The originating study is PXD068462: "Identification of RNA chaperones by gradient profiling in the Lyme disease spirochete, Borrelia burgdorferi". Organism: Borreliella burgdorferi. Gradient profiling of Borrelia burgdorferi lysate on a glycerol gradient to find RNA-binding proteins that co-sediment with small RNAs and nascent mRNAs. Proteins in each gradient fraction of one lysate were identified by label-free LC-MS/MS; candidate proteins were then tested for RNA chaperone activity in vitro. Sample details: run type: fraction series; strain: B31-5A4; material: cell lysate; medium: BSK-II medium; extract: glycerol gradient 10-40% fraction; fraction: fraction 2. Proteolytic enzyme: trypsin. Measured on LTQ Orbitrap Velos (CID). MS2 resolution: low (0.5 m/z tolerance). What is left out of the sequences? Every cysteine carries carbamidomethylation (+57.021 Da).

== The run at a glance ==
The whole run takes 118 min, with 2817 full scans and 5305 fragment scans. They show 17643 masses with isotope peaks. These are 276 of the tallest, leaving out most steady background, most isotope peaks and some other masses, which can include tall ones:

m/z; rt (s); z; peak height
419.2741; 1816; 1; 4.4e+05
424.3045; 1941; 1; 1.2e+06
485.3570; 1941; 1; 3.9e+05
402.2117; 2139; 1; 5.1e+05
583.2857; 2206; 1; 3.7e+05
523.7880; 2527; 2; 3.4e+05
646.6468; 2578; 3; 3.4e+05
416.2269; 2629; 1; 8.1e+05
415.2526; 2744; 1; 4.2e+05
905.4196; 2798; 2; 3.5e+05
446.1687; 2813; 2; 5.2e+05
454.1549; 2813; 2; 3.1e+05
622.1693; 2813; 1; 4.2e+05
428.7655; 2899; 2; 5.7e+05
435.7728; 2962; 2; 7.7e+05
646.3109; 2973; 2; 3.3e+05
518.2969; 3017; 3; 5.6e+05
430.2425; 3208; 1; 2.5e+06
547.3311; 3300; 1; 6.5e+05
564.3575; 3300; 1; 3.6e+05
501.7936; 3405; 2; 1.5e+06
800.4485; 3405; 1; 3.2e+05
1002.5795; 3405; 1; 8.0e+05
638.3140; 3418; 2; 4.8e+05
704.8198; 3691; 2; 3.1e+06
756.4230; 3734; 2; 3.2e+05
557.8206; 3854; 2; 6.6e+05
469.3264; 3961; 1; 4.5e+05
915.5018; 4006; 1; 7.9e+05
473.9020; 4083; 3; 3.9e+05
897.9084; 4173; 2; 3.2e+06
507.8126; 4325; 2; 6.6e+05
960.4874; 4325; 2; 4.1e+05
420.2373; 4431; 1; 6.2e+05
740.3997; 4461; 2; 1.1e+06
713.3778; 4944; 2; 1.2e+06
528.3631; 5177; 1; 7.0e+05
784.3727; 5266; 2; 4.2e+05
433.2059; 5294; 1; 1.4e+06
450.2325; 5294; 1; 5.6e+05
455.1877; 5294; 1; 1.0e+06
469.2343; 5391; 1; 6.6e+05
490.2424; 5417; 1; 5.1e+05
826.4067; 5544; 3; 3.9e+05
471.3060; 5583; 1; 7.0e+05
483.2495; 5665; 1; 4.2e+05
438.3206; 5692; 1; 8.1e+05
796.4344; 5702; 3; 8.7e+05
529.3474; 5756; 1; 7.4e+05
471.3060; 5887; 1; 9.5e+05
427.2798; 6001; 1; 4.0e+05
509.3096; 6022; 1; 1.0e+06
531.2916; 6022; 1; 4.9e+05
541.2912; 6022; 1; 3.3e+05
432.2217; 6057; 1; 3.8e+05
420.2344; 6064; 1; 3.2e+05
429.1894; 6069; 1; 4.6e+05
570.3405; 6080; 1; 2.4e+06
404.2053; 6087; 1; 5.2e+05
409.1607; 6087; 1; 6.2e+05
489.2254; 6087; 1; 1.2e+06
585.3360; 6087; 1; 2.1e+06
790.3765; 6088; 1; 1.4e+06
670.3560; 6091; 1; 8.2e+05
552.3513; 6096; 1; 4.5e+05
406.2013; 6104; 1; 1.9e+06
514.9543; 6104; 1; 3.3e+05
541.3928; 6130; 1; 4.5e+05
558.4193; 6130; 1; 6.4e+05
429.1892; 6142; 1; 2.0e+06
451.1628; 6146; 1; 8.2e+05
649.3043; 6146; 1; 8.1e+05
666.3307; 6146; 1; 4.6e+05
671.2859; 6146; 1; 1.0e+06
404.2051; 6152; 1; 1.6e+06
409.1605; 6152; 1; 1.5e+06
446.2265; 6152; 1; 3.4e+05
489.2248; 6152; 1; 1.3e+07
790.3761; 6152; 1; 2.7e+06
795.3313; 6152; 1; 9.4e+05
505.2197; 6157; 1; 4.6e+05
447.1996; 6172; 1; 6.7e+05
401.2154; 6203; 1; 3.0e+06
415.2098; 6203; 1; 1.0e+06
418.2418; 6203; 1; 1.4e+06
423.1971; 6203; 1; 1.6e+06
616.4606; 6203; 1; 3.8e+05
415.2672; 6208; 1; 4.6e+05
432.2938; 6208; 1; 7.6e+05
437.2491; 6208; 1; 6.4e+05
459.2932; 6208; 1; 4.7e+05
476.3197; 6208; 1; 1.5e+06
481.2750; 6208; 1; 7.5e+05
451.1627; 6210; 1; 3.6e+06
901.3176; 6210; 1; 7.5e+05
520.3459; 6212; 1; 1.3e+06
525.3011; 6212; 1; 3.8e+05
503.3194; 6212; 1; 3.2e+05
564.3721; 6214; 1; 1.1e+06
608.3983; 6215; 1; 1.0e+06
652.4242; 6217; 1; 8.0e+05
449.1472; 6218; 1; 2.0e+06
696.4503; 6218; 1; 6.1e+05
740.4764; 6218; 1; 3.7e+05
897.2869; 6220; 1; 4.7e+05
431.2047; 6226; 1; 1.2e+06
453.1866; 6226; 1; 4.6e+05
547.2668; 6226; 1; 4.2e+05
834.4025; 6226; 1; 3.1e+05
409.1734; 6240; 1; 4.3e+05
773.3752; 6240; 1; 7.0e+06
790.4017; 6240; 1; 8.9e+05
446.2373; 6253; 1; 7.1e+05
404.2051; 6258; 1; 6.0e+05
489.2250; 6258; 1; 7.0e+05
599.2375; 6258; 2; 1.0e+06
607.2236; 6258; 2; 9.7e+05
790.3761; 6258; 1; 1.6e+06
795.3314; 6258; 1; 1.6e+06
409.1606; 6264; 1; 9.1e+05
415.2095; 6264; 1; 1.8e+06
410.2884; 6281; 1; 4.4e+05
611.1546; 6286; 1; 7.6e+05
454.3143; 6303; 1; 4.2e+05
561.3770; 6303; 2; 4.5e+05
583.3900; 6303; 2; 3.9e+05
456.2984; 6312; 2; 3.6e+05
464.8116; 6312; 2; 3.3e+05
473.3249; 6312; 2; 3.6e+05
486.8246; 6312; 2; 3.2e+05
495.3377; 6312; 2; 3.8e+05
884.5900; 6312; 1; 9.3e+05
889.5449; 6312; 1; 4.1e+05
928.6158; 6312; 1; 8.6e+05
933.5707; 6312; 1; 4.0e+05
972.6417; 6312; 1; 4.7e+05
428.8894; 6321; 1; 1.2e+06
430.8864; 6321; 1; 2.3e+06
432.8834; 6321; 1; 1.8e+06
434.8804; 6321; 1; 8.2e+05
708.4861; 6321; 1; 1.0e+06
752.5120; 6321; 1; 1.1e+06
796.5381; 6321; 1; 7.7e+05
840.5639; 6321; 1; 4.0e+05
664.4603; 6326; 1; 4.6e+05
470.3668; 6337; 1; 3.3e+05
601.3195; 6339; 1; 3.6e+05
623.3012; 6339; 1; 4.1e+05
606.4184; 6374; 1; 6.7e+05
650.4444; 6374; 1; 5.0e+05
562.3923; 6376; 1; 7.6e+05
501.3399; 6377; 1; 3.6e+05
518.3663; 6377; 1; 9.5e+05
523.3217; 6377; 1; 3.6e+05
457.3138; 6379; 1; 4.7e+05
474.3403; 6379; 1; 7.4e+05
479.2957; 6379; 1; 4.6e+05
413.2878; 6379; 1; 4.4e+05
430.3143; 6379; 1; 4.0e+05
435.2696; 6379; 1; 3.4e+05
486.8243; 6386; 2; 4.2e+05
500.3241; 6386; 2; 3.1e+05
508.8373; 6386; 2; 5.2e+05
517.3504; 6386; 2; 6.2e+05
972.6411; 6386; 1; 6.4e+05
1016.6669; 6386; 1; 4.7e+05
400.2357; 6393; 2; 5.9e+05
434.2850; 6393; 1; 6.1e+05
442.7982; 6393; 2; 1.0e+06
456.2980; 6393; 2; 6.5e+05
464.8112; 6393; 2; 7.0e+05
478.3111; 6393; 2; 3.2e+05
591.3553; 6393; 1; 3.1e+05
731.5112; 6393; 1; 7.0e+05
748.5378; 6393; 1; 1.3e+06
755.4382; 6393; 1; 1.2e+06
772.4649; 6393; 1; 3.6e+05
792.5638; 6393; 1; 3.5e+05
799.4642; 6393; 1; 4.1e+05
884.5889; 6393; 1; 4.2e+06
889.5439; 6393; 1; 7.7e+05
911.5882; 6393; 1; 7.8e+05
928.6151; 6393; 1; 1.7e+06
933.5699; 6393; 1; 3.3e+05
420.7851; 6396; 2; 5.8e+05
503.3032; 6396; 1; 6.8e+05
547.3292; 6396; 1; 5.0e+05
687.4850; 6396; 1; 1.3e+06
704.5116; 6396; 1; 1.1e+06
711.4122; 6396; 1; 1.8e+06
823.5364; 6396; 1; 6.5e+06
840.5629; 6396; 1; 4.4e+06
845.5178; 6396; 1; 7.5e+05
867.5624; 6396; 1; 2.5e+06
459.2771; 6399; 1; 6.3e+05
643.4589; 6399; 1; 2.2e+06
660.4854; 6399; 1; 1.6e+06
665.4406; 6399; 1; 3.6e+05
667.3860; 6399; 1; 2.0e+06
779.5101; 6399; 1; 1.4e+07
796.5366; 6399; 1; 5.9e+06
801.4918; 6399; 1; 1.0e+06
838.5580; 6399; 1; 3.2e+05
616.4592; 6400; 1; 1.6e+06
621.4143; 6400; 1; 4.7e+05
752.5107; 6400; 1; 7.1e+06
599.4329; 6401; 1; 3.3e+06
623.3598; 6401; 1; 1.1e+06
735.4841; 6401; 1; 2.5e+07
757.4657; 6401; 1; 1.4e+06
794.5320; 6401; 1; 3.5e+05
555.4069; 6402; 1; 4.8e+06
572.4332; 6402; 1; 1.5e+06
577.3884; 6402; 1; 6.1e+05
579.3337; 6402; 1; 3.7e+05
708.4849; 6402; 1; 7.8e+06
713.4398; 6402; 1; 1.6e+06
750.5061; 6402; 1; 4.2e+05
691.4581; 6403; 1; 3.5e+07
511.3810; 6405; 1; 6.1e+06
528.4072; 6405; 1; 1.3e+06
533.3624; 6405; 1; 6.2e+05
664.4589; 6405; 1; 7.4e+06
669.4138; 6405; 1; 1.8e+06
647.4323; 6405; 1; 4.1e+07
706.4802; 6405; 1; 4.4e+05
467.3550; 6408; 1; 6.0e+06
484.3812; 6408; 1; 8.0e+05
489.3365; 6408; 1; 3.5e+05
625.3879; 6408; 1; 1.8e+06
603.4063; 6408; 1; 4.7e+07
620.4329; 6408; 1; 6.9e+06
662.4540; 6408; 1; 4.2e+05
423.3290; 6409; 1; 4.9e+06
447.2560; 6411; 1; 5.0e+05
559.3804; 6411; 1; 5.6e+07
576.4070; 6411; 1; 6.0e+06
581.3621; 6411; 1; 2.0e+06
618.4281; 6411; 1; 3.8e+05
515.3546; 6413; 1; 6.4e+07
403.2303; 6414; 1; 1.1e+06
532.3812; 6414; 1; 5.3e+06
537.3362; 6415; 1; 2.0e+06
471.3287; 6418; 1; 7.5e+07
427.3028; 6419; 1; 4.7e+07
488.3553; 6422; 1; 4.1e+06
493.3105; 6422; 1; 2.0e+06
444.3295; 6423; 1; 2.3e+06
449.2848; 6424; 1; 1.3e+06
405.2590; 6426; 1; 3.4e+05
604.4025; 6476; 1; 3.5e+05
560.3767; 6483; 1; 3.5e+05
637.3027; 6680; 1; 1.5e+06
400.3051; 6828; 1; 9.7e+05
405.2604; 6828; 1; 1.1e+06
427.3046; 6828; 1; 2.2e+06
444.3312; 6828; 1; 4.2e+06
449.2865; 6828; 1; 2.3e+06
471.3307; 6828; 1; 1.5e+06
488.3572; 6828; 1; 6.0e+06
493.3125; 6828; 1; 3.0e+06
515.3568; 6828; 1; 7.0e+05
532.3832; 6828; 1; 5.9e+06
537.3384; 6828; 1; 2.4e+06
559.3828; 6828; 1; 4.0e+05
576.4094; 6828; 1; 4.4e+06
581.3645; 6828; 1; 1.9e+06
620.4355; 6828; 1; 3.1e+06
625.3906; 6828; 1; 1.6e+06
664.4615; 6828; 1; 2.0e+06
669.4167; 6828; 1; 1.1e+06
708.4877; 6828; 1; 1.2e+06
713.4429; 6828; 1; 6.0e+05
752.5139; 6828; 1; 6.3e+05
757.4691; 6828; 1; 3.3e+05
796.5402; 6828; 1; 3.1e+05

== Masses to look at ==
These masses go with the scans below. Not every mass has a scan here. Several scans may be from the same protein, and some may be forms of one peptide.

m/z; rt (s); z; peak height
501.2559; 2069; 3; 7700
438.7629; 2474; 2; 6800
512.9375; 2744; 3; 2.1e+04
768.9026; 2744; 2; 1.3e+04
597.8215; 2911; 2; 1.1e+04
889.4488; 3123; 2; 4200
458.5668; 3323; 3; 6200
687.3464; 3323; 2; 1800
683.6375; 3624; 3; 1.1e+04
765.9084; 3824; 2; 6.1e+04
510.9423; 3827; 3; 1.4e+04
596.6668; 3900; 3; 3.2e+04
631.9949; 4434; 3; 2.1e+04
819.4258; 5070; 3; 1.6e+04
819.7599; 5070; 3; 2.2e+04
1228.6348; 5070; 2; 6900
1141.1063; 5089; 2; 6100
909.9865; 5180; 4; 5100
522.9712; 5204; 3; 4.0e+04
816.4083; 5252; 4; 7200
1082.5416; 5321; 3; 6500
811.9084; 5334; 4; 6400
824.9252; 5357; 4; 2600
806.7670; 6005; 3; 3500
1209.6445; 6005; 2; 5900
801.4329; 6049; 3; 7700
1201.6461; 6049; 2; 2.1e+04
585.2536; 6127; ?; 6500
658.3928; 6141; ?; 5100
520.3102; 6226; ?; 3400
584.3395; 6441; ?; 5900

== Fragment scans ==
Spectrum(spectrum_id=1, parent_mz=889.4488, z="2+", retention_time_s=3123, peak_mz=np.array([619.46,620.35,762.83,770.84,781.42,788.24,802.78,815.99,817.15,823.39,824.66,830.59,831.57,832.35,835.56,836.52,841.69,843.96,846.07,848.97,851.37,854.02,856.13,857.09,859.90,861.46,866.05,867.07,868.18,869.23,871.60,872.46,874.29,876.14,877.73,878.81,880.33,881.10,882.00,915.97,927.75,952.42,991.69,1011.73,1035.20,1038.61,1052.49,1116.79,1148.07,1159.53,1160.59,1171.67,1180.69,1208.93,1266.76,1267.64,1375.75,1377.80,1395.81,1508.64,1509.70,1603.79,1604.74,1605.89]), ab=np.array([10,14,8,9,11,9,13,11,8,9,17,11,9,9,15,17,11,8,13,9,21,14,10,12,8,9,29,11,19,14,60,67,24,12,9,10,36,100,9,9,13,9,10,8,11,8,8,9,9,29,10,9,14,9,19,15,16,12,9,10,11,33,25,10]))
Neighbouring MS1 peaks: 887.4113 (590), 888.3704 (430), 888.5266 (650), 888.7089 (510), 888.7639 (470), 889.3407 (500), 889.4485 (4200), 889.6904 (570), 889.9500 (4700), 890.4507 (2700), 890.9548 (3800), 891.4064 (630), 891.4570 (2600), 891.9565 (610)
Top candidate: IRIESSSGLSESEIDR (firm)
Source protein: Chaperone protein DnaK (dnaK, P0C922)
Ion assignments:
y5	619.46
b8	830.59
y7	835.56
p-18^2	880.33
b11	1159.53
b11 iso1	1160.59
y12	1266.76
y12 iso1	1267.64
b13	1375.75
y13	1395.81
y14	1508.64
y14 iso1	1509.70
b15	1603.79
b15 iso1	1604.74

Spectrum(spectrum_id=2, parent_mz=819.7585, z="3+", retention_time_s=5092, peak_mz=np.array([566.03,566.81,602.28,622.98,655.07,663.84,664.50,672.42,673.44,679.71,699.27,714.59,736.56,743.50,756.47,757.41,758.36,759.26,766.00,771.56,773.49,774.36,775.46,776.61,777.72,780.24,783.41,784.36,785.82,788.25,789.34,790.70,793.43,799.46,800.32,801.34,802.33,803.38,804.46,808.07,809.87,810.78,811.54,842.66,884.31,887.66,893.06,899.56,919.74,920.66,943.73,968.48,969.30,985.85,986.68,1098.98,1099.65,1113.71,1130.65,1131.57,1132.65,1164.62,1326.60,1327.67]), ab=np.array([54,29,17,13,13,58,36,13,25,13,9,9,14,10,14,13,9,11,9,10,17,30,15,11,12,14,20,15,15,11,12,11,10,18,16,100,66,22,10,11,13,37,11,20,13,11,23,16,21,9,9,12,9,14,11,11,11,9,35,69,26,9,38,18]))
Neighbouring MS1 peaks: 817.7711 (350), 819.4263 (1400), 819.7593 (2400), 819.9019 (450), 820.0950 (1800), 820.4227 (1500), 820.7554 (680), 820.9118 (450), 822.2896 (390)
Top candidate: IELSGAQEASINLPFITADAN(+0.98)GPK (good)
Source protein: Chaperone protein DnaK (dnaK, P0C922)
Ion assignments:
y6	602.28
y12^2	622.98
b13^2	663.84
y7	673.44
y14^2	736.56
y8	774.36
y8 iso1	775.46
b15^2	785.82
b16^2	842.66
b17^2	893.06
b10-18	968.48
b10-18 iso1	969.30
y11	1131.57
y11 iso1	1132.65
b13	1326.60
b13 iso1	1327.67

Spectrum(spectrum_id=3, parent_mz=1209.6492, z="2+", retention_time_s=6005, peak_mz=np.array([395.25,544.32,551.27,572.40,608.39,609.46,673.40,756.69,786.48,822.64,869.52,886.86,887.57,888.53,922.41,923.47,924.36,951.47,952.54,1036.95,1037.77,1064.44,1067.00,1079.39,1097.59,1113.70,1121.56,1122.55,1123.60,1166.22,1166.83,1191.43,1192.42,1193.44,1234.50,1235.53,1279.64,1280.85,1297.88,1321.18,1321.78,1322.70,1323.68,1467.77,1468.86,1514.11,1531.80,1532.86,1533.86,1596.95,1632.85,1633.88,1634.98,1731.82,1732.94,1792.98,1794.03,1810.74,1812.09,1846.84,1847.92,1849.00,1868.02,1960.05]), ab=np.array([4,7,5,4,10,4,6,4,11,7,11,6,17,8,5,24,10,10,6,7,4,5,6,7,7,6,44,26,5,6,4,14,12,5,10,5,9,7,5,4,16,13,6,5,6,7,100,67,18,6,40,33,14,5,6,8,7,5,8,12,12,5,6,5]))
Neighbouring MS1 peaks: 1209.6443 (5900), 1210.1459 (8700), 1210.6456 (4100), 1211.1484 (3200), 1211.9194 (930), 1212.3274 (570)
Top candidate: DMVLLDVTPLSLGIETLGGVM(+15.99)TK (firm)
Source protein: Chaperone protein DnaK (dnaK, P0C922)
Ion assignments:
y3	395.25
a5	544.32
y5	551.27
b5	572.40
y6	608.39
y6 iso1	609.46
b7	786.48
y8	822.64
b8-18	869.52
b8	887.57
b8 iso1	888.53
y9	951.47
y9 iso1	952.54
y10	1064.44
b10-18	1079.39
b10	1097.59
y11	1121.56
y11 iso1	1122.55
y12	1234.50
y12 iso1	1235.53
b12-18	1279.64
b12	1297.88
y13	1321.78
y13 iso1	1322.70
b14	1467.77
b14 iso1	1468.86
y15	1531.80
y15 iso1	1532.86
b15	1596.95
y16	1632.85
y16 iso1	1633.88
y17	1731.82
y17 iso1	1732.94
b17-18	1792.98
b17-18 iso1	1794.03
y18	1846.84
y18 iso1	1847.92
b18	1868.02
y19	1960.05

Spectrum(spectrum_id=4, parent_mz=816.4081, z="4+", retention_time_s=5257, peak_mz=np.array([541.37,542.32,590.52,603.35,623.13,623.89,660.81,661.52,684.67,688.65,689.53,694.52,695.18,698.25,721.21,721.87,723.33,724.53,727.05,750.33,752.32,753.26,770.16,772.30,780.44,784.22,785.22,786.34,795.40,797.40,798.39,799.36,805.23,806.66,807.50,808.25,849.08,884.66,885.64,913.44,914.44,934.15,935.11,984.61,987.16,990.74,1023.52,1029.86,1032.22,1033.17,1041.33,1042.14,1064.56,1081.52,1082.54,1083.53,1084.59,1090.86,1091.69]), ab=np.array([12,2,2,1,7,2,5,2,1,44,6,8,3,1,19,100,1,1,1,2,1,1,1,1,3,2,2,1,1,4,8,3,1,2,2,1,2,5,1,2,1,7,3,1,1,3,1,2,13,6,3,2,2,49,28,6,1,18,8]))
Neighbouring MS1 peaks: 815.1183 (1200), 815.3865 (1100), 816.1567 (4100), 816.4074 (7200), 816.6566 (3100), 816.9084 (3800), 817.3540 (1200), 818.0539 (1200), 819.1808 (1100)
Top candidate: M(+15.99)KETAEAYLGEKVTEAVITVPAYFNDAQR as its M+2 isotope (firm)
Source protein: Chaperone protein DnaK (dnaK, P0C922)
Ion assignments:
y9^2	541.37
y6	750.33
b15^2	849.08
b16^2	884.66
y7	913.44
y7 iso1	914.44
b17^2	934.15
b18^2	990.74
b19-18^2	1032.22
y9-17	1064.56
y9	1081.52
y9 iso1	1082.54
b20^2	1090.86

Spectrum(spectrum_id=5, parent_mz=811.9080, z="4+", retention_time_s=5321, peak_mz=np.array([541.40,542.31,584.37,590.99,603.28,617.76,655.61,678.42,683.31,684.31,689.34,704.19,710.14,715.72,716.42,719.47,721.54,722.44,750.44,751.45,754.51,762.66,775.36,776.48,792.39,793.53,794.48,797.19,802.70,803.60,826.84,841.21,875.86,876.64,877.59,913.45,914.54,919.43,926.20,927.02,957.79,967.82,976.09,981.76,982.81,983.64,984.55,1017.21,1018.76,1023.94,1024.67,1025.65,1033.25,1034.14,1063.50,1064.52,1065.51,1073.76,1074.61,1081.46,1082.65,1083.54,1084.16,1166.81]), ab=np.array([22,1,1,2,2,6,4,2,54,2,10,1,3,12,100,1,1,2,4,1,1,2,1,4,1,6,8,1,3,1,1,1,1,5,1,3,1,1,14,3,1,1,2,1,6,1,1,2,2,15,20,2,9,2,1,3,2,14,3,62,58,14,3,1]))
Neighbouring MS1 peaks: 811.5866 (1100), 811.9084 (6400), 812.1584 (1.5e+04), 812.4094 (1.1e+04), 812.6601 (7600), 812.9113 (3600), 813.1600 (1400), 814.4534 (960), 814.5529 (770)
Top candidate: MKETAEAYLGEKVTEAVITVPAYFNDAQR (firm)
Source protein: Chaperone protein DnaK (dnaK, P0C922)
Ion assignments:
y9^2	541.40
b19^3	689.34
y6	750.44
y6 iso1	751.45
b14^2	776.48
b16^2	876.64
y7	913.45
y7 iso1	914.54
b17^2	926.20
b18^2	982.81
b19^2	1033.25
y9-17	1064.52
y9-17 iso1	1065.51
b20-18^2	1073.76
y9	1081.46

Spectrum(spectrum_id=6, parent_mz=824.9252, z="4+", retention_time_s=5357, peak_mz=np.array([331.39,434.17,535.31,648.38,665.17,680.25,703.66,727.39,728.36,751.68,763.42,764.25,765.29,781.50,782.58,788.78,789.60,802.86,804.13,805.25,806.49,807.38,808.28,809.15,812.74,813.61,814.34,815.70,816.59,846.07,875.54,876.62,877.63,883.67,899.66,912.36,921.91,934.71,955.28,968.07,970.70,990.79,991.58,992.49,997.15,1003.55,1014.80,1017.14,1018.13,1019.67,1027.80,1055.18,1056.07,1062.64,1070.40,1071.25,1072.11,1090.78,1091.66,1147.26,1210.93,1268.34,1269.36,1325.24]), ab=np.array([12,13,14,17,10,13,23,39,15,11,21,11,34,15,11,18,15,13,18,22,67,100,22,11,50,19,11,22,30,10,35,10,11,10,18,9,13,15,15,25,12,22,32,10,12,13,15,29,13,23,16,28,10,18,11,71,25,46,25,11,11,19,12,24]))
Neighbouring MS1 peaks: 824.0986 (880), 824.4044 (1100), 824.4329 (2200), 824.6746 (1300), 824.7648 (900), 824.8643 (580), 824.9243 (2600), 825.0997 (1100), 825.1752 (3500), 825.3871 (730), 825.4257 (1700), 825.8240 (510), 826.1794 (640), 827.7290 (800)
Top candidate: DIFGQDPNKGVNPDEAVAIGAAIQGGILTGETK as its M+1 isotope (good)
Source protein: Chaperone protein DnaK (dnaK, P0C922)
Ion assignments:
y4	434.17
y5	535.31
y6	648.38
y9	875.54
y9 iso1	876.62
b18^2	934.71
y10	1003.55
b20^2	1019.67
b22^2	1090.78
b23^2	1147.26
b26^2	1268.34

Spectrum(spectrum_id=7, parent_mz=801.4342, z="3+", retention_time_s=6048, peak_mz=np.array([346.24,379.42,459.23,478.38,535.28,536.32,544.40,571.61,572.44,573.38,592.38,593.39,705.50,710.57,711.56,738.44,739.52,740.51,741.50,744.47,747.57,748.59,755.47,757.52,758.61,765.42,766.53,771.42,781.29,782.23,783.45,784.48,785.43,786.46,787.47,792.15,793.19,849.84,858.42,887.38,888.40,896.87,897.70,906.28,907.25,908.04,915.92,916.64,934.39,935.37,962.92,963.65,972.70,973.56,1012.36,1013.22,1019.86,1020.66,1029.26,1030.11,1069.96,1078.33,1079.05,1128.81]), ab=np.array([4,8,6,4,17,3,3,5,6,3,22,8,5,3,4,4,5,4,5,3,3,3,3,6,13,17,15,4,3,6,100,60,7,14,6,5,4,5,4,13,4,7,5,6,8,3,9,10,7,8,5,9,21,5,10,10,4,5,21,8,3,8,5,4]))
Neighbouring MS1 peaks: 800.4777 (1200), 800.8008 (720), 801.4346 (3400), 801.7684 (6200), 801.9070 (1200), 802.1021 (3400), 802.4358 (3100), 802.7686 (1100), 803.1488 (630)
Against scan 3, this peptide measures about 16.00 Da lighter. Shared peaks include that scan's b5, b7 and b8. Shifted by that mass: scan 3's y3 to 379.42, y5 to 535.28, y6 to 592.38, y9 to 935.37.
Top candidate: DMVLLDVTPLSLGIETLGGVMTK (firm)
Source protein: Chaperone protein DnaK (dnaK, P0C922)
Ion assignments:
b3	346.24
y3	379.42
b4	459.23
y4	478.38
y5	535.28
y5 iso1	536.32
b5	572.44
y6	592.38
y6 iso1	593.39
y7	705.50
y15^2	758.61
b7	786.46
b7 iso1	787.47
b8	887.38
b8 iso1	888.40
y18^2	915.92
y9	935.37
y19^2	972.70
b20^2	1012.36
y20^2	1029.26

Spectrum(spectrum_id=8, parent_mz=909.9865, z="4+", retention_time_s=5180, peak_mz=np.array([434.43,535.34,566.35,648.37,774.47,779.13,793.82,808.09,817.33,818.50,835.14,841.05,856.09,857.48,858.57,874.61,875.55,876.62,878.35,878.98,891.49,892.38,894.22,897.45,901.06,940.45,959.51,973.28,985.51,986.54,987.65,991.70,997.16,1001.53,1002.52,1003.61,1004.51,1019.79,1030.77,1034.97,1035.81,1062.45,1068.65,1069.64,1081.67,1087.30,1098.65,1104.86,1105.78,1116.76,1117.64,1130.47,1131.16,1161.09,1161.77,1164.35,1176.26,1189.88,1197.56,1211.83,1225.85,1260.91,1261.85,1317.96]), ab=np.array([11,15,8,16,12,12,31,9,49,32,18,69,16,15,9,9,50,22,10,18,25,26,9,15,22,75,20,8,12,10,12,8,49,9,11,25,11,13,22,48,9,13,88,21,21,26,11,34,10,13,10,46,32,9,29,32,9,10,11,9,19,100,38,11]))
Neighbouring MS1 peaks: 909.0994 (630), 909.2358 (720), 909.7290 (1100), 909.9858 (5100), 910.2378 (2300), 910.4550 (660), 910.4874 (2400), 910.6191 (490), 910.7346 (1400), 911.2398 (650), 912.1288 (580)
Top candidate: IVKDIFGQDPNKGVNPDEAVAIGAAIQGGILTGETK as its M+1 isotope (tentative); IVKDIFGQDPNKGVN(+0.98)PDEAVAIGAAIQGGILTGETK (speculative); IVKDIFGQDPN(+0.98)KGVNPDEAVAIGAAIQGGILTGETK (speculative)
Source protein: Chaperone protein DnaK (dnaK, P0C922)
Ion assignments (top candidate):
y4	434.43
y5	535.34
y6	648.37
b23^3	793.82
b24^3	817.33
b25^3	841.05
y9-18	857.48
y9-18 iso1	858.57
y9	875.55
y9 iso1	876.62
b28^3	940.45
y10-18	985.51
y10-18 iso1	986.54
b30^3 or y21-18^2	997.16
y10	1003.61
y10 iso1	1004.51
b19^2	1019.79
b31^3	1034.97
y11-18	1098.65
b21^2	1104.86
y11	1116.76
y11 iso1	1117.64
b34^3	1130.47
b22^2	1161.09
b35^3	1164.35
b23^2	1189.88
b25^2	1260.91

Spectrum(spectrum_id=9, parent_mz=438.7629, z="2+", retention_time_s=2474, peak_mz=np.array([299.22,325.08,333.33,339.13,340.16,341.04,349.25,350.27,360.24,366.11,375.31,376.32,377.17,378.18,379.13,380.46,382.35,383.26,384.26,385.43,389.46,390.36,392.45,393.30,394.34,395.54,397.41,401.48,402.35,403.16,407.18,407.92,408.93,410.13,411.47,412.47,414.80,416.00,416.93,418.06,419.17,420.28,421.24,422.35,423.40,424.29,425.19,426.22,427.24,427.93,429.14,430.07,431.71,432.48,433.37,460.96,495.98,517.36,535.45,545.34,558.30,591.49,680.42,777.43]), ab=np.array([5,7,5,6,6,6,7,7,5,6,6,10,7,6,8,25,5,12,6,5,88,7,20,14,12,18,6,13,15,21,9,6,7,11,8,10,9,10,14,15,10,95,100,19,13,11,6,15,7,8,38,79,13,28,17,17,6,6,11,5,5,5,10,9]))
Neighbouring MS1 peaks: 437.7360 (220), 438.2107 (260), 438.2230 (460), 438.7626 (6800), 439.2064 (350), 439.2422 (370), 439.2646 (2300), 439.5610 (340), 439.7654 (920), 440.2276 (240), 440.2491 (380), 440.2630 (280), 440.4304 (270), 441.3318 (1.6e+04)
Top candidate: VPYKIEK (good)
Source protein: Chaperone protein DnaK (dnaK, P0C922)
Ion assignments:
b3	360.24
y6^2 or y3	389.46
p-18^2	430.07
y4	517.36
y5	680.42
y6	777.43

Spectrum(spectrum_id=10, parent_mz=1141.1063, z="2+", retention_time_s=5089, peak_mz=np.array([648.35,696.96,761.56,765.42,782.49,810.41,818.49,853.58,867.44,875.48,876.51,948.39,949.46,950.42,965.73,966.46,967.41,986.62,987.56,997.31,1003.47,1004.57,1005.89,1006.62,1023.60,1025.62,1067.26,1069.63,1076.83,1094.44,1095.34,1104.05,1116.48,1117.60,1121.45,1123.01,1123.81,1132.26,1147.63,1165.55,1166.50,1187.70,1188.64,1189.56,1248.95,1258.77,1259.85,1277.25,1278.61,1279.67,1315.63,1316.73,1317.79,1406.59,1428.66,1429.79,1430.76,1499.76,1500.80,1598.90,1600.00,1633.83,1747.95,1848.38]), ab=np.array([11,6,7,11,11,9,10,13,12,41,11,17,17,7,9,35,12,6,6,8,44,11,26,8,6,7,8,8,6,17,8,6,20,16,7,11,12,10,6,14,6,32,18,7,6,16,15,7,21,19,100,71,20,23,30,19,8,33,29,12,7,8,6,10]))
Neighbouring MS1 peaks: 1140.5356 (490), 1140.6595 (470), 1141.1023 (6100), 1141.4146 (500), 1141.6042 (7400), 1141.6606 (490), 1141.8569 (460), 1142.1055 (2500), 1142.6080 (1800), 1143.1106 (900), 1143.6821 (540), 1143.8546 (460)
Top candidate: GVNPDEAVAIGAAIQGGILTGETK (firm)
Source protein: Chaperone protein DnaK (dnaK, P0C922)
Ion assignments:
y6	648.35
y7	761.56
b8-17	765.42
b8	782.49
y8	818.49
b9	853.58
y9	875.48
y9 iso1	876.51
b10-18	948.39
b10	966.46
b10 iso1	967.41
y10-17	986.62
y10	1003.47
y10 iso1	1004.57
y21^2	1005.89
b11	1023.60
b12	1094.44
b12 iso1	1095.34
y11	1116.48
y11 iso1	1117.60
p-18^2	1132.26
b13-18	1147.63
b13	1165.55
b13 iso1	1166.50
y12	1187.70
y12 iso1	1188.64
y13	1258.77
y13 iso1	1259.85
b14	1278.61
b14 iso1	1279.67
y14	1315.63
y14 iso1	1316.73
b15	1406.59
y15	1428.66
y15 iso1	1429.79
y16	1499.76
y16 iso1	1500.80
y17	1598.90
y17 iso1	1600.00
b18	1633.83

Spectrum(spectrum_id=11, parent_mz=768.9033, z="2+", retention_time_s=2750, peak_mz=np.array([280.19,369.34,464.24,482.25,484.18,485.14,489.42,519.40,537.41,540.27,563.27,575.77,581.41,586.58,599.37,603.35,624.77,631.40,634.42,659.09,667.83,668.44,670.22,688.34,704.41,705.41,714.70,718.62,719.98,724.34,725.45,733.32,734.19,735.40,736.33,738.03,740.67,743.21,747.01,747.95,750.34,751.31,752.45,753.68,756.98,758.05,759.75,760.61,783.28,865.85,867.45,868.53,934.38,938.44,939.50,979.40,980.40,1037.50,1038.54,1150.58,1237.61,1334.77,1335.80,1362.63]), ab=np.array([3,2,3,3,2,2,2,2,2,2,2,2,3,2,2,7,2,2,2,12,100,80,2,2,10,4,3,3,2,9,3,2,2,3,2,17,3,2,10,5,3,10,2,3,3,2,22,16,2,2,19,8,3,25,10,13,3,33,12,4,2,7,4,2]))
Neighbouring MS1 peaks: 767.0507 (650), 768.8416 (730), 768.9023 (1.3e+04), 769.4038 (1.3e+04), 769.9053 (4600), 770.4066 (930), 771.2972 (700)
Top candidate: TTPSIVAYTNKGER (firm)
Source protein: Chaperone protein DnaK (dnaK, P0C922)
Ion assignments:
b5-18	482.25
y9^2	519.40
y10^2	575.77
b6-18	581.41
b6	599.37
y5	603.35
y12-18^2	659.09
y12^2	667.83
y6	704.41
y6 iso1	705.41
y13^2	718.62
p-18^2	759.75
y7	867.45
y7 iso1	868.53
b9	934.38
y8	938.44
y8 iso1	939.50
y9	1037.50
y9 iso1	1038.54
y10	1150.58
y11	1237.61
y12	1334.77
y12 iso1	1335.80
b13	1362.63

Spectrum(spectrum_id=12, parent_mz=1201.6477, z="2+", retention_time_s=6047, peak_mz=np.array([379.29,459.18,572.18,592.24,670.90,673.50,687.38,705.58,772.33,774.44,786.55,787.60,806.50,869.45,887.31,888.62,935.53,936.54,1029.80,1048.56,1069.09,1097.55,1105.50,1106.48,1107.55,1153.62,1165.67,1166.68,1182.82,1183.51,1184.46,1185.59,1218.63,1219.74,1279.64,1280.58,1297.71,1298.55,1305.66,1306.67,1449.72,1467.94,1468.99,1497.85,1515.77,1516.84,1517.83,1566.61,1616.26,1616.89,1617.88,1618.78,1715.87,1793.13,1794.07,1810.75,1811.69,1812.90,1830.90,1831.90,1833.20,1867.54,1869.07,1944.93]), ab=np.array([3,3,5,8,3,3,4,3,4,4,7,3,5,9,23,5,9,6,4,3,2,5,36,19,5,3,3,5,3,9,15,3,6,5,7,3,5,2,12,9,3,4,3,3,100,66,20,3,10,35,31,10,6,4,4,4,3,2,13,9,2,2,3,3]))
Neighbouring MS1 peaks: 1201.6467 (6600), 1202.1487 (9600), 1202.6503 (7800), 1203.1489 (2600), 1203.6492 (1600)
The same neutral mass as scan 7, at another charge and at about the same time. Shared peaks include scan 7's b4, b5, b8, y3, y6 and y9.
Top candidate: DMVLLDVTPLSLGIETLGGVMTK (firm)
Source protein: Chaperone protein DnaK (dnaK, P0C922)
Ion assignments:
y3	379.29
b4	459.18
b5	572.18
y6	592.24
y8	806.50
b8-18	869.45
b8	887.31
y9	935.53
y9 iso1	936.54
y10	1048.56
b10	1097.55
y11	1105.50
y11 iso1	1106.48
b11-18	1166.68
b11	1184.46
b11 iso1	1185.59
y12	1218.63
y12 iso1	1219.74
b12-18	1279.64
b12-18 iso1	1280.58
b12	1297.71
b12 iso1	1298.55
y13	1305.66
y13 iso1	1306.67
b14-18	1449.72
y15-18	1497.85
y15	1515.77
y15 iso1	1516.84
y16	1616.89
y16 iso1	1617.88
y17	1715.87
y18	1830.90
y18 iso1	1831.90

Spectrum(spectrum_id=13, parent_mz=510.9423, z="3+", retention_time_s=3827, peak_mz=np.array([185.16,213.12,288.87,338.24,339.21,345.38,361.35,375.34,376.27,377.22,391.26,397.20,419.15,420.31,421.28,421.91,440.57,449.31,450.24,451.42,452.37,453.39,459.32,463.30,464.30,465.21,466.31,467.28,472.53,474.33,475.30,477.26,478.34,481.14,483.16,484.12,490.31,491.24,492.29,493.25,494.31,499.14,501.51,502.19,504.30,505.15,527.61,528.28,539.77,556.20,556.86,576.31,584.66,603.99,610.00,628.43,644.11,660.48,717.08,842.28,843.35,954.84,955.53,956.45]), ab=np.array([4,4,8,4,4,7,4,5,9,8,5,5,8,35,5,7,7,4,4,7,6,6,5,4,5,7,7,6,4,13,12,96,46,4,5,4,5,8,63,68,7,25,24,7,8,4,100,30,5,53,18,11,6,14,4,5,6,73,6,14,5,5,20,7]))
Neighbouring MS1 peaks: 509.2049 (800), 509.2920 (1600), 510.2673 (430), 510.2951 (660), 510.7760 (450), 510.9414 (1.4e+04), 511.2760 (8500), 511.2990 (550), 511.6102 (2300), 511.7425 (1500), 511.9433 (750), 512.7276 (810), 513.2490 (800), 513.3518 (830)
Top candidate: ASDINEVILVGGSTR (good)
Source protein: Chaperone protein DnaK (dnaK, P0C922)
Ion assignments:
y6^2	288.87
y4	420.31
y4 iso1	421.28
y9^2	451.42
y5-18	459.32
y5	477.26
b10^2	527.61
b11^2	556.20
y6	576.31
b13^2	628.43
b9	955.53
b9 iso1	956.45

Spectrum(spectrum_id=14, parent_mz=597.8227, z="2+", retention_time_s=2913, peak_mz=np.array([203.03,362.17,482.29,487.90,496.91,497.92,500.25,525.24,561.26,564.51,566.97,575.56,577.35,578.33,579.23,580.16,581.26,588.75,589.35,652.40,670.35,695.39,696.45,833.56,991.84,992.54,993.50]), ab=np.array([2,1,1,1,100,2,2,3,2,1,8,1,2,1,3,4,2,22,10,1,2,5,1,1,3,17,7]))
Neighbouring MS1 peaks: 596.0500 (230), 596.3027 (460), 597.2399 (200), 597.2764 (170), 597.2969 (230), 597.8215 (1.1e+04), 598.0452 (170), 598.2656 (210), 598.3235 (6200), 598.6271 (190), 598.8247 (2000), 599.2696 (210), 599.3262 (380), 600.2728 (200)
Against scan 11, the neutral mass is about 342.16 Da lighter. Shifted by that mass, divided by the ion's charge: scan 11's y6 to 362.17 (y3 here), y7 to 525.24 (y4 here), y9 to 695.39 (y6 here), y12 to 992.54 (y9 here), y12^2 to 496.91 (y9^2 here).
Top candidate: TTPSIVAYTNK (good)
Source protein: Chaperone protein DnaK (dnaK, P0C922)
Ion assignments:
b2	203.03
y3	362.17
y9^2	496.91
b5	500.25
y4	525.24
y5-17	579.23
p-18^2	588.75
b7	670.35
y6	695.39
y6 iso1	696.45
y9	992.54
y9 iso1	993.50

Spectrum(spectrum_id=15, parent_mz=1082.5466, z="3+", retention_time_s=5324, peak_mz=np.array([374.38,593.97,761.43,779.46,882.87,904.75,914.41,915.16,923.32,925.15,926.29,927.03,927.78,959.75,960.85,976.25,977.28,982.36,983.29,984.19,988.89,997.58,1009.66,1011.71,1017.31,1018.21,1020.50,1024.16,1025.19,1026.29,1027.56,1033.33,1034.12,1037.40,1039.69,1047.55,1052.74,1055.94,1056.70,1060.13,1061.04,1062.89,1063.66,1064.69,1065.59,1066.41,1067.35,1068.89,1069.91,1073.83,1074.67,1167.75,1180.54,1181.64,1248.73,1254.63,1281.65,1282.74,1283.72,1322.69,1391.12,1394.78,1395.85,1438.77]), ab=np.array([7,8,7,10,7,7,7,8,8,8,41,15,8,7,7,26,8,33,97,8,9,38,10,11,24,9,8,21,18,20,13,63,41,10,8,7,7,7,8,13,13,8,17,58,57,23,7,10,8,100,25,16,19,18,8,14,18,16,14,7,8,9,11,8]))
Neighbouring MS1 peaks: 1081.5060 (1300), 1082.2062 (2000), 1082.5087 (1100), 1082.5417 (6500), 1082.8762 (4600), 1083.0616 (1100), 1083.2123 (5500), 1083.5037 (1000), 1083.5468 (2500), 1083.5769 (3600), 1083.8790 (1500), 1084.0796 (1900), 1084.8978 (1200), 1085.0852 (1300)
Top candidate: MKETAEAYLGEKVTEAVITVPAYFNDAQR as its M+1 isotope (good)
Source protein: Chaperone protein DnaK (dnaK, P0C922)
Ion assignments:
y3	374.38
b7	761.43
b17^2	926.29
b18^2	982.36
y18^2	1011.71
b9-17	1020.50
b19-18^2 or b28^3	1024.16
b19^2	1033.33
b9	1037.40
b20-18^2	1073.83
y10	1180.54
y10 iso1	1181.64
y11	1281.65
y11 iso1	1282.74
y12	1394.78

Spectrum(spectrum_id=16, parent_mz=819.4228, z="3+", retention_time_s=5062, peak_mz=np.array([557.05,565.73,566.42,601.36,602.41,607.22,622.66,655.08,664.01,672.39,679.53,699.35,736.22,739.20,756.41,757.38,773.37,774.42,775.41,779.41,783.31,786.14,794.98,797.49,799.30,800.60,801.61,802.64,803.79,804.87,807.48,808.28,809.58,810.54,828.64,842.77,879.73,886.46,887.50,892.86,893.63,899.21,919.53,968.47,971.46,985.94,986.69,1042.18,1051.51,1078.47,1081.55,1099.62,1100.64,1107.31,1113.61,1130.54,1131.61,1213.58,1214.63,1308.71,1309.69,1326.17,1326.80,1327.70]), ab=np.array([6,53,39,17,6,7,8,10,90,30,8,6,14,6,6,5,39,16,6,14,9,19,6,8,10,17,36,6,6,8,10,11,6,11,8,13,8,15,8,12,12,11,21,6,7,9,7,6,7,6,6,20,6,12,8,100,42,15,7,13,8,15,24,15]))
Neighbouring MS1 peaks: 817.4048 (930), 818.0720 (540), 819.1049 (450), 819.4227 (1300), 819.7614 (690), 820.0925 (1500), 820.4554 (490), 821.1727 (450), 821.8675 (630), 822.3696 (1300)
Compared with scan 2, this peptide measures about 1.01 Da lighter. Shared peaks include that scan's b13, b13^2, b15^2, b16^2, b17^2 and y14^2.
Top candidate: IELSGAQEASINLPFITADANGPK (firm)
Source protein: Chaperone protein DnaK (dnaK, P0C922)
Ion assignments:
y11^2	565.73
y6	601.36
y6 iso1	602.41
b13-18^2	655.08
b13^2	664.01
y7	672.39
y13^2	679.53
b7	699.35
y14^2	736.22
y8-17	756.41
y8	773.37
y8 iso1	774.42
y15^2	779.41
b15^2	786.14
b16^2	842.77
y17^2	879.73
y9	886.46
y9 iso1	887.50
b17^2	892.86
b18-18^2	919.53
b10-18	968.47
b19^2	985.94
y21-18^2	1042.18
b21^2	1078.47
b11-18	1081.55
b11	1099.62
b11 iso1	1100.64
b22^2	1107.31
y11-17	1113.61
y11	1130.54
y11 iso1	1131.61
b12	1213.58
b12 iso1	1214.63
b13-18	1308.71
b13	1326.80
b13 iso1	1327.70

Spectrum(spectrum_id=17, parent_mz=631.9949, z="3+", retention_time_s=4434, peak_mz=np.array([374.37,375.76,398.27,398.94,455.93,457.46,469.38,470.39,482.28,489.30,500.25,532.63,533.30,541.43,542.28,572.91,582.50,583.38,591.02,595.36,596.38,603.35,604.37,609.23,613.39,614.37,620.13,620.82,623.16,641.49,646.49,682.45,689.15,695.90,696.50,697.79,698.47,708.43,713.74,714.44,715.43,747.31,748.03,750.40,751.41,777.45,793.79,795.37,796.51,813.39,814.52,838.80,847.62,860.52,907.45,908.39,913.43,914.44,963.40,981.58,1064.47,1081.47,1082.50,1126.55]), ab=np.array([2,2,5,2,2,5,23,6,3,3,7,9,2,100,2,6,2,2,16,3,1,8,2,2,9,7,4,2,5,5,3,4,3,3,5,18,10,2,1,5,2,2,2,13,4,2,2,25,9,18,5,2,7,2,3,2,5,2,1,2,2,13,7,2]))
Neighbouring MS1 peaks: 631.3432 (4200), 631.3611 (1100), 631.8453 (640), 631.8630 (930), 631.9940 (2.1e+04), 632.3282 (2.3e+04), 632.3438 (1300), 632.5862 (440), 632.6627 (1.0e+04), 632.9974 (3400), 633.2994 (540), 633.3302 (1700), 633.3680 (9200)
Relative to scan 5, the neutral mass is about 1350.64 Da lighter. Shared peaks include that scan's y6, y7, y9 and y9^2.
Top candidate: VTEAVITVPAYFNDAQR (firm)
Source protein: Chaperone protein DnaK (dnaK, P0C922)
Ion assignments:
y6^2	375.76
b8-18^2	398.27
b9^2	455.93
y4	489.30
b5	500.25
y9-18^2 or y9-17^2	532.63
y9^2	541.43
b11^2	572.91
y10^2	591.02
b6-18	595.36
y5	603.35
y5 iso1	604.37
b6	613.39
y11^2	641.49
b12^2	646.49
b7-18	696.50
y12^2	697.79
b7	714.44
b7 iso1	715.43
y6	750.40
y6 iso1	751.41
b8	813.39
b8 iso1	814.52
y15^2	847.62
y7	913.43
y7 iso1	914.44
b10	981.58
y9	1081.47
y9 iso1	1082.50

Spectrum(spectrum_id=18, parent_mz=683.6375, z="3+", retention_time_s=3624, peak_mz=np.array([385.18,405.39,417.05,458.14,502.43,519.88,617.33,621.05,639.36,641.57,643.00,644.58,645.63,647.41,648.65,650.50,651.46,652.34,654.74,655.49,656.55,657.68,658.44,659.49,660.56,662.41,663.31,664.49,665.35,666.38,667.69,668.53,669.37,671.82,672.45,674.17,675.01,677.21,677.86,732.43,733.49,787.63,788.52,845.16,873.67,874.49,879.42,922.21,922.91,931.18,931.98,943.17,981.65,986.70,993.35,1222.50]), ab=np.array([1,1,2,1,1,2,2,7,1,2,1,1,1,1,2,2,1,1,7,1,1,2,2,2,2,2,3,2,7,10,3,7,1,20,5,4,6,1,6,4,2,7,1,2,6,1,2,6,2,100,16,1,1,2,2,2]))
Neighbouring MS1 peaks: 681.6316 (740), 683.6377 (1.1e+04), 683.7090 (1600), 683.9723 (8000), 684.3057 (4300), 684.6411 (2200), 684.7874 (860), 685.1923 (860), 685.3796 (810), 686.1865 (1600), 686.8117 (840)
Top candidate: STN(+0.98)GDTHLGGDNFDDEIIK (good)
Source protein: Chaperone protein DnaK (dnaK, P0C922)
Ion assignments:
y17^3	621.05
y18^3	654.74
y12^2	668.53
p-18^3	677.86
y6	732.43
y6 iso1	733.49
y14^2	787.63
y15^2	845.16
y16^2	873.67
y7	879.42
y17^2	931.18

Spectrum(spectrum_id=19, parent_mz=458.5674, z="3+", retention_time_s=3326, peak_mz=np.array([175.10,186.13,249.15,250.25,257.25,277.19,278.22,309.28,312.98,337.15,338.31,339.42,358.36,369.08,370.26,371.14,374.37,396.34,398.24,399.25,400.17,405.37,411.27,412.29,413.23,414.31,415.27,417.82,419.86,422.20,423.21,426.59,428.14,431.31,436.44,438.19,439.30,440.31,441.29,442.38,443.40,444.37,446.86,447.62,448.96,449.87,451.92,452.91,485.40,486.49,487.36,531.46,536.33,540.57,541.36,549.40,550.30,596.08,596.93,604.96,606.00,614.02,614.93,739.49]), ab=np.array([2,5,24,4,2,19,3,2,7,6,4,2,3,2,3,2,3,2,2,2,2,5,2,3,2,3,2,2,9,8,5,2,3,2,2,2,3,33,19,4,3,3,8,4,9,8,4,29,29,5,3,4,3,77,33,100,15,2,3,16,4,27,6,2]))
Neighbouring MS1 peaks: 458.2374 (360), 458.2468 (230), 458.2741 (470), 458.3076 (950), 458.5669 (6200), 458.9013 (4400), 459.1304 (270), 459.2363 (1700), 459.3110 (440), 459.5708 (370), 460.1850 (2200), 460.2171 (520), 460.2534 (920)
Top candidate: FEQMVDHLVQK (firm)
Source protein: Chaperone protein DnaK (dnaK, P0C922)
Ion assignments:
a2	249.15
b2	277.19
y6^2	370.26
y3	374.37
y7^2	419.86
p-18^3	452.91
y8^2	485.40
b4	536.33
y9^2	549.40
y10-18^2	604.96
y10^2	614.02
y6	739.49

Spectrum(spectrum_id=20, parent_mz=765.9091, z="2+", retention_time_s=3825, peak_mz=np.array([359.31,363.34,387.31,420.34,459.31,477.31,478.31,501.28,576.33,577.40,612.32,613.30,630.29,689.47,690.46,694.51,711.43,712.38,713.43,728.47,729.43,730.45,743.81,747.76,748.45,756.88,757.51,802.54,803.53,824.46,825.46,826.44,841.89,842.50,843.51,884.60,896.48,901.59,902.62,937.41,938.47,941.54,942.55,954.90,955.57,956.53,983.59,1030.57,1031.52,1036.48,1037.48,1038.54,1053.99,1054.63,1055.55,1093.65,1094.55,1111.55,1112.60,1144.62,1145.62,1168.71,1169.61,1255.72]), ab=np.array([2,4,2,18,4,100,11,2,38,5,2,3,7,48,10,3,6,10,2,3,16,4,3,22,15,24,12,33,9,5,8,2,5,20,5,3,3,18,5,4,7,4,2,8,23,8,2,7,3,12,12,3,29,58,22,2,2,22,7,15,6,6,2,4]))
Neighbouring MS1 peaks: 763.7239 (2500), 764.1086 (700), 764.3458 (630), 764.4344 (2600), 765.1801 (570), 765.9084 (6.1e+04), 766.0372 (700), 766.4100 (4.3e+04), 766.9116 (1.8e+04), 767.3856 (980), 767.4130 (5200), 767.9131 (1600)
The same neutral mass as scan 13, in a different charge state and at about the same time. Recurring here: that scan's b9, y4, y5 and y6.
Top candidate: ASDINEVILVGGSTR (firm)
Source protein: Chaperone protein DnaK (dnaK, P0C922)
Ion assignments:
a4	359.31
y3	363.34
b4	387.31
y4	420.34
y5-18	459.31
y5	477.31
y5 iso1	478.31
b5	501.28
y6	576.33
y6 iso1	577.40
b6-18	612.32
b6-17	613.30
b6	630.29
y7	689.47
y7 iso1	690.46
b7-18	711.43
b7-17	712.38
b7-17 iso1	713.43
b7	729.43
p-18^2	756.88
y8	802.54
y8 iso1	803.53
b8-18	824.46
b8-17	825.46
b8-17 iso1	826.44
b8	842.50
b8 iso1	843.51
y9-17	884.60
y9	901.59
y9 iso1	902.62
b9-17	938.47
b9	955.57
b9 iso1	956.53
y10	1030.57
y10 iso1	1031.52
b10	1054.63
b10 iso1	1055.55
b11-18	1093.65
b11-17	1094.55
b11	1111.55
b11 iso1	1112.60
y11	1144.62
y11 iso1	1145.62
b12	1168.71
b12 iso1	1169.61
b13	1255.72

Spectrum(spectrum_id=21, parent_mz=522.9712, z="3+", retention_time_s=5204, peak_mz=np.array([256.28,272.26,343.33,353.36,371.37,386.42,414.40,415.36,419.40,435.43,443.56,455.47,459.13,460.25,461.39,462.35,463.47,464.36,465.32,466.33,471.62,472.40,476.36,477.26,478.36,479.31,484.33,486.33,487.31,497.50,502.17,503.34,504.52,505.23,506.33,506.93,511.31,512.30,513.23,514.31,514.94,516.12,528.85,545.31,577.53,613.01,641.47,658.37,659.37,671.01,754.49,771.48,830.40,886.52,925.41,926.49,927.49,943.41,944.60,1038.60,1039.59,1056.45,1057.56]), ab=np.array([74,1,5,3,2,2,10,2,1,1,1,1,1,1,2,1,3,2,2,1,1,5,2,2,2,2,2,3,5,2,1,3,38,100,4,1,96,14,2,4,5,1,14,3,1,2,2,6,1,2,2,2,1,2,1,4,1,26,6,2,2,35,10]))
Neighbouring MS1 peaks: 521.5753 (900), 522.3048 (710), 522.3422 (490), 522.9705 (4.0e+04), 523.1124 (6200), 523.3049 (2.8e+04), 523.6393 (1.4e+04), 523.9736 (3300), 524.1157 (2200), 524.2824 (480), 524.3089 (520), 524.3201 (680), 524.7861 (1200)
Top candidate: ILGNFILDGIPAAPR (firm)
Source protein: Chaperone protein DnaK (dnaK, P0C922)
Ion assignments:
a3 or y5^2	256.28
y3	343.33
y4	414.40
y4 iso1	415.36
b9^2	472.40
y5	511.31
y5 iso1	512.30
b10^2	528.85
b5	545.31
b12^2	613.01
b6-17	641.47
b6	658.37
b6 iso1	659.37
b7	771.48
b8	886.52
b9-17	926.49
b9-17 iso1	927.49
b9	943.41
b9 iso1	944.60
b10-18	1038.60
b10-17	1039.59
b10	1056.45
b10 iso1	1057.56

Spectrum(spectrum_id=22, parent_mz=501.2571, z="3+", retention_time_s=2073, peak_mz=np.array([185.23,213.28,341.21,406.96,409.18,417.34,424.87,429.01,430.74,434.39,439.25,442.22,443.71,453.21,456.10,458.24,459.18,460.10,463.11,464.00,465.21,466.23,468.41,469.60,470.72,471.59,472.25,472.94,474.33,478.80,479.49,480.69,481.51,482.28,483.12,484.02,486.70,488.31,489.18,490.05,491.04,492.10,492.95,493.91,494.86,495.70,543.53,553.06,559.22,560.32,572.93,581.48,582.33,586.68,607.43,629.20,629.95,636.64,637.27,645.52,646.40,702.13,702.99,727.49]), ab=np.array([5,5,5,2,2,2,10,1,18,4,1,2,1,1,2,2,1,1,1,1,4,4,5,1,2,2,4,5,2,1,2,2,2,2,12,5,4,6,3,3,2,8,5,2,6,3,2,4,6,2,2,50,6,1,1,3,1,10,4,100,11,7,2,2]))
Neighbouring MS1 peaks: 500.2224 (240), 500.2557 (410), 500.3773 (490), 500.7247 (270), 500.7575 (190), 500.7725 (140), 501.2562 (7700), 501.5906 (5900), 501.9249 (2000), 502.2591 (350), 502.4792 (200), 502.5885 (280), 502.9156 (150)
Top candidate: VLQGEREMAAQNR (firm)
Source protein: Chaperone protein DnaK (dnaK, P0C922)
Ion assignments:
a2	185.23
b2	213.28
b3	341.21
b7^2	406.96
y11^3	430.74
b8^2	472.25
y5	559.22
y5 iso1	560.32
y10^2	581.48
y11-18^2 or y11-17^2	636.64
y11^2	645.52

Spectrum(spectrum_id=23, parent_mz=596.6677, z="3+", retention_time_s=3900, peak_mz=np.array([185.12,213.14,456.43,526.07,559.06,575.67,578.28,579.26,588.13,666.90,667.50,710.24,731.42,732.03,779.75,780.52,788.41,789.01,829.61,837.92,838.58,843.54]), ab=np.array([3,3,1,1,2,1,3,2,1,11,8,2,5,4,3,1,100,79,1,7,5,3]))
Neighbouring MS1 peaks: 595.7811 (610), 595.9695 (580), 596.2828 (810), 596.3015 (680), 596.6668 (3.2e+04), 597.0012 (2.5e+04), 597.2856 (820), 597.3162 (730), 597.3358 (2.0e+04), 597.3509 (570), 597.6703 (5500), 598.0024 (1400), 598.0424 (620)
Top candidate: IVNEPTAAALAYGIEKK (good)
Source protein: Chaperone protein DnaK (dnaK, P0C922)
Ion assignments:
a2	185.12
b2	213.14
y13^2	666.90
y14^2	731.42
y15^2	788.41
y16^2	837.92

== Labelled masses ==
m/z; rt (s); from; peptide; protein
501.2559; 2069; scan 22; VLQGEREMAAQNR; dnaK
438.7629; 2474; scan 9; VPYKIEK; dnaK
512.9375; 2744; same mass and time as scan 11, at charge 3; TTPSIVAYTNKGER; dnaK
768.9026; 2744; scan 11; TTPSIVAYTNKGER; dnaK
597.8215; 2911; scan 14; TTPSIVAYTNK; dnaK
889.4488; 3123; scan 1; IRIESSSGLSESEIDR; dnaK
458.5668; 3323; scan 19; FEQMVDHLVQK; dnaK
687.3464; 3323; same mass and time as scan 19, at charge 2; FEQMVDHLVQK; dnaK
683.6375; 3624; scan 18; STN(+0.98)GDTHLGGDNFDDEIIK; dnaK
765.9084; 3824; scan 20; ASDINEVILVGGSTR; dnaK
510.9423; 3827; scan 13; ASDINEVILVGGSTR; dnaK
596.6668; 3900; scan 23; IVNEPTAAALAYGIEKK; dnaK
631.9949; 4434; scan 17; VTEAVITVPAYFNDAQR; dnaK
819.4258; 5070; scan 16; IELSGAQEASINLPFITADANGPK; dnaK
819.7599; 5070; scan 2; IELSGAQEASINLPFITADAN(+0.98)GPK; dnaK
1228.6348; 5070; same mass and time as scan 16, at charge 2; IELSGAQEASINLPFITADANGPK; dnaK
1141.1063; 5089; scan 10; GVNPDEAVAIGAAIQGGILTGETK; dnaK
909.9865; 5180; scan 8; IVKDIFGQDPNKGVNPDEAVAIGAAIQGGILTGETK as its M+1 isotope (uncertain); dnaK
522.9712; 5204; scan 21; ILGNFILDGIPAAPR; dnaK
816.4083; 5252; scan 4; M(+15.99)KETAEAYLGEKVTEAVITVPAYFNDAQR as its M+2 isotope; dnaK
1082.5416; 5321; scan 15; MKETAEAYLGEKVTEAVITVPAYFNDAQR as its M+1 isotope; dnaK
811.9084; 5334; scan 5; MKETAEAYLGEKVTEAVITVPAYFNDAQR; dnaK
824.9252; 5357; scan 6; DIFGQDPNKGVNPDEAVAIGAAIQGGILTGETK as its M+1 isotope; dnaK
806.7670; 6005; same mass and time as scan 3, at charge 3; DMVLLDVTPLSLGIETLGGVM(+15.99)TK; dnaK
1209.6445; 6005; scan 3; DMVLLDVTPLSLGIETLGGVM(+15.99)TK; dnaK
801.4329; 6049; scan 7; DMVLLDVTPLSLGIETLGGVMTK; dnaK
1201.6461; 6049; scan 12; DMVLLDVTPLSLGIETLGGVMTK; dnaK
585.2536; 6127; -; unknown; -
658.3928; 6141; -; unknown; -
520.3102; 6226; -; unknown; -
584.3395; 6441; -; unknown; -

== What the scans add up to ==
- Scans 1, 2, 3, 4, 5, 6, 7, 8, 9, 10, 11, 12, 13, 14, 15, 16, 17, 18, 19, 20, 21, 22 and 23: 17 peptides of Chaperone protein DnaK (dnaK, P0C922). These scans cover residues 35-48, 87-93, 123-151, 168-184, 215-233, 266-289, 300-310, 326-340, 347-405, 435-462 and 494-509 of its 635 residues.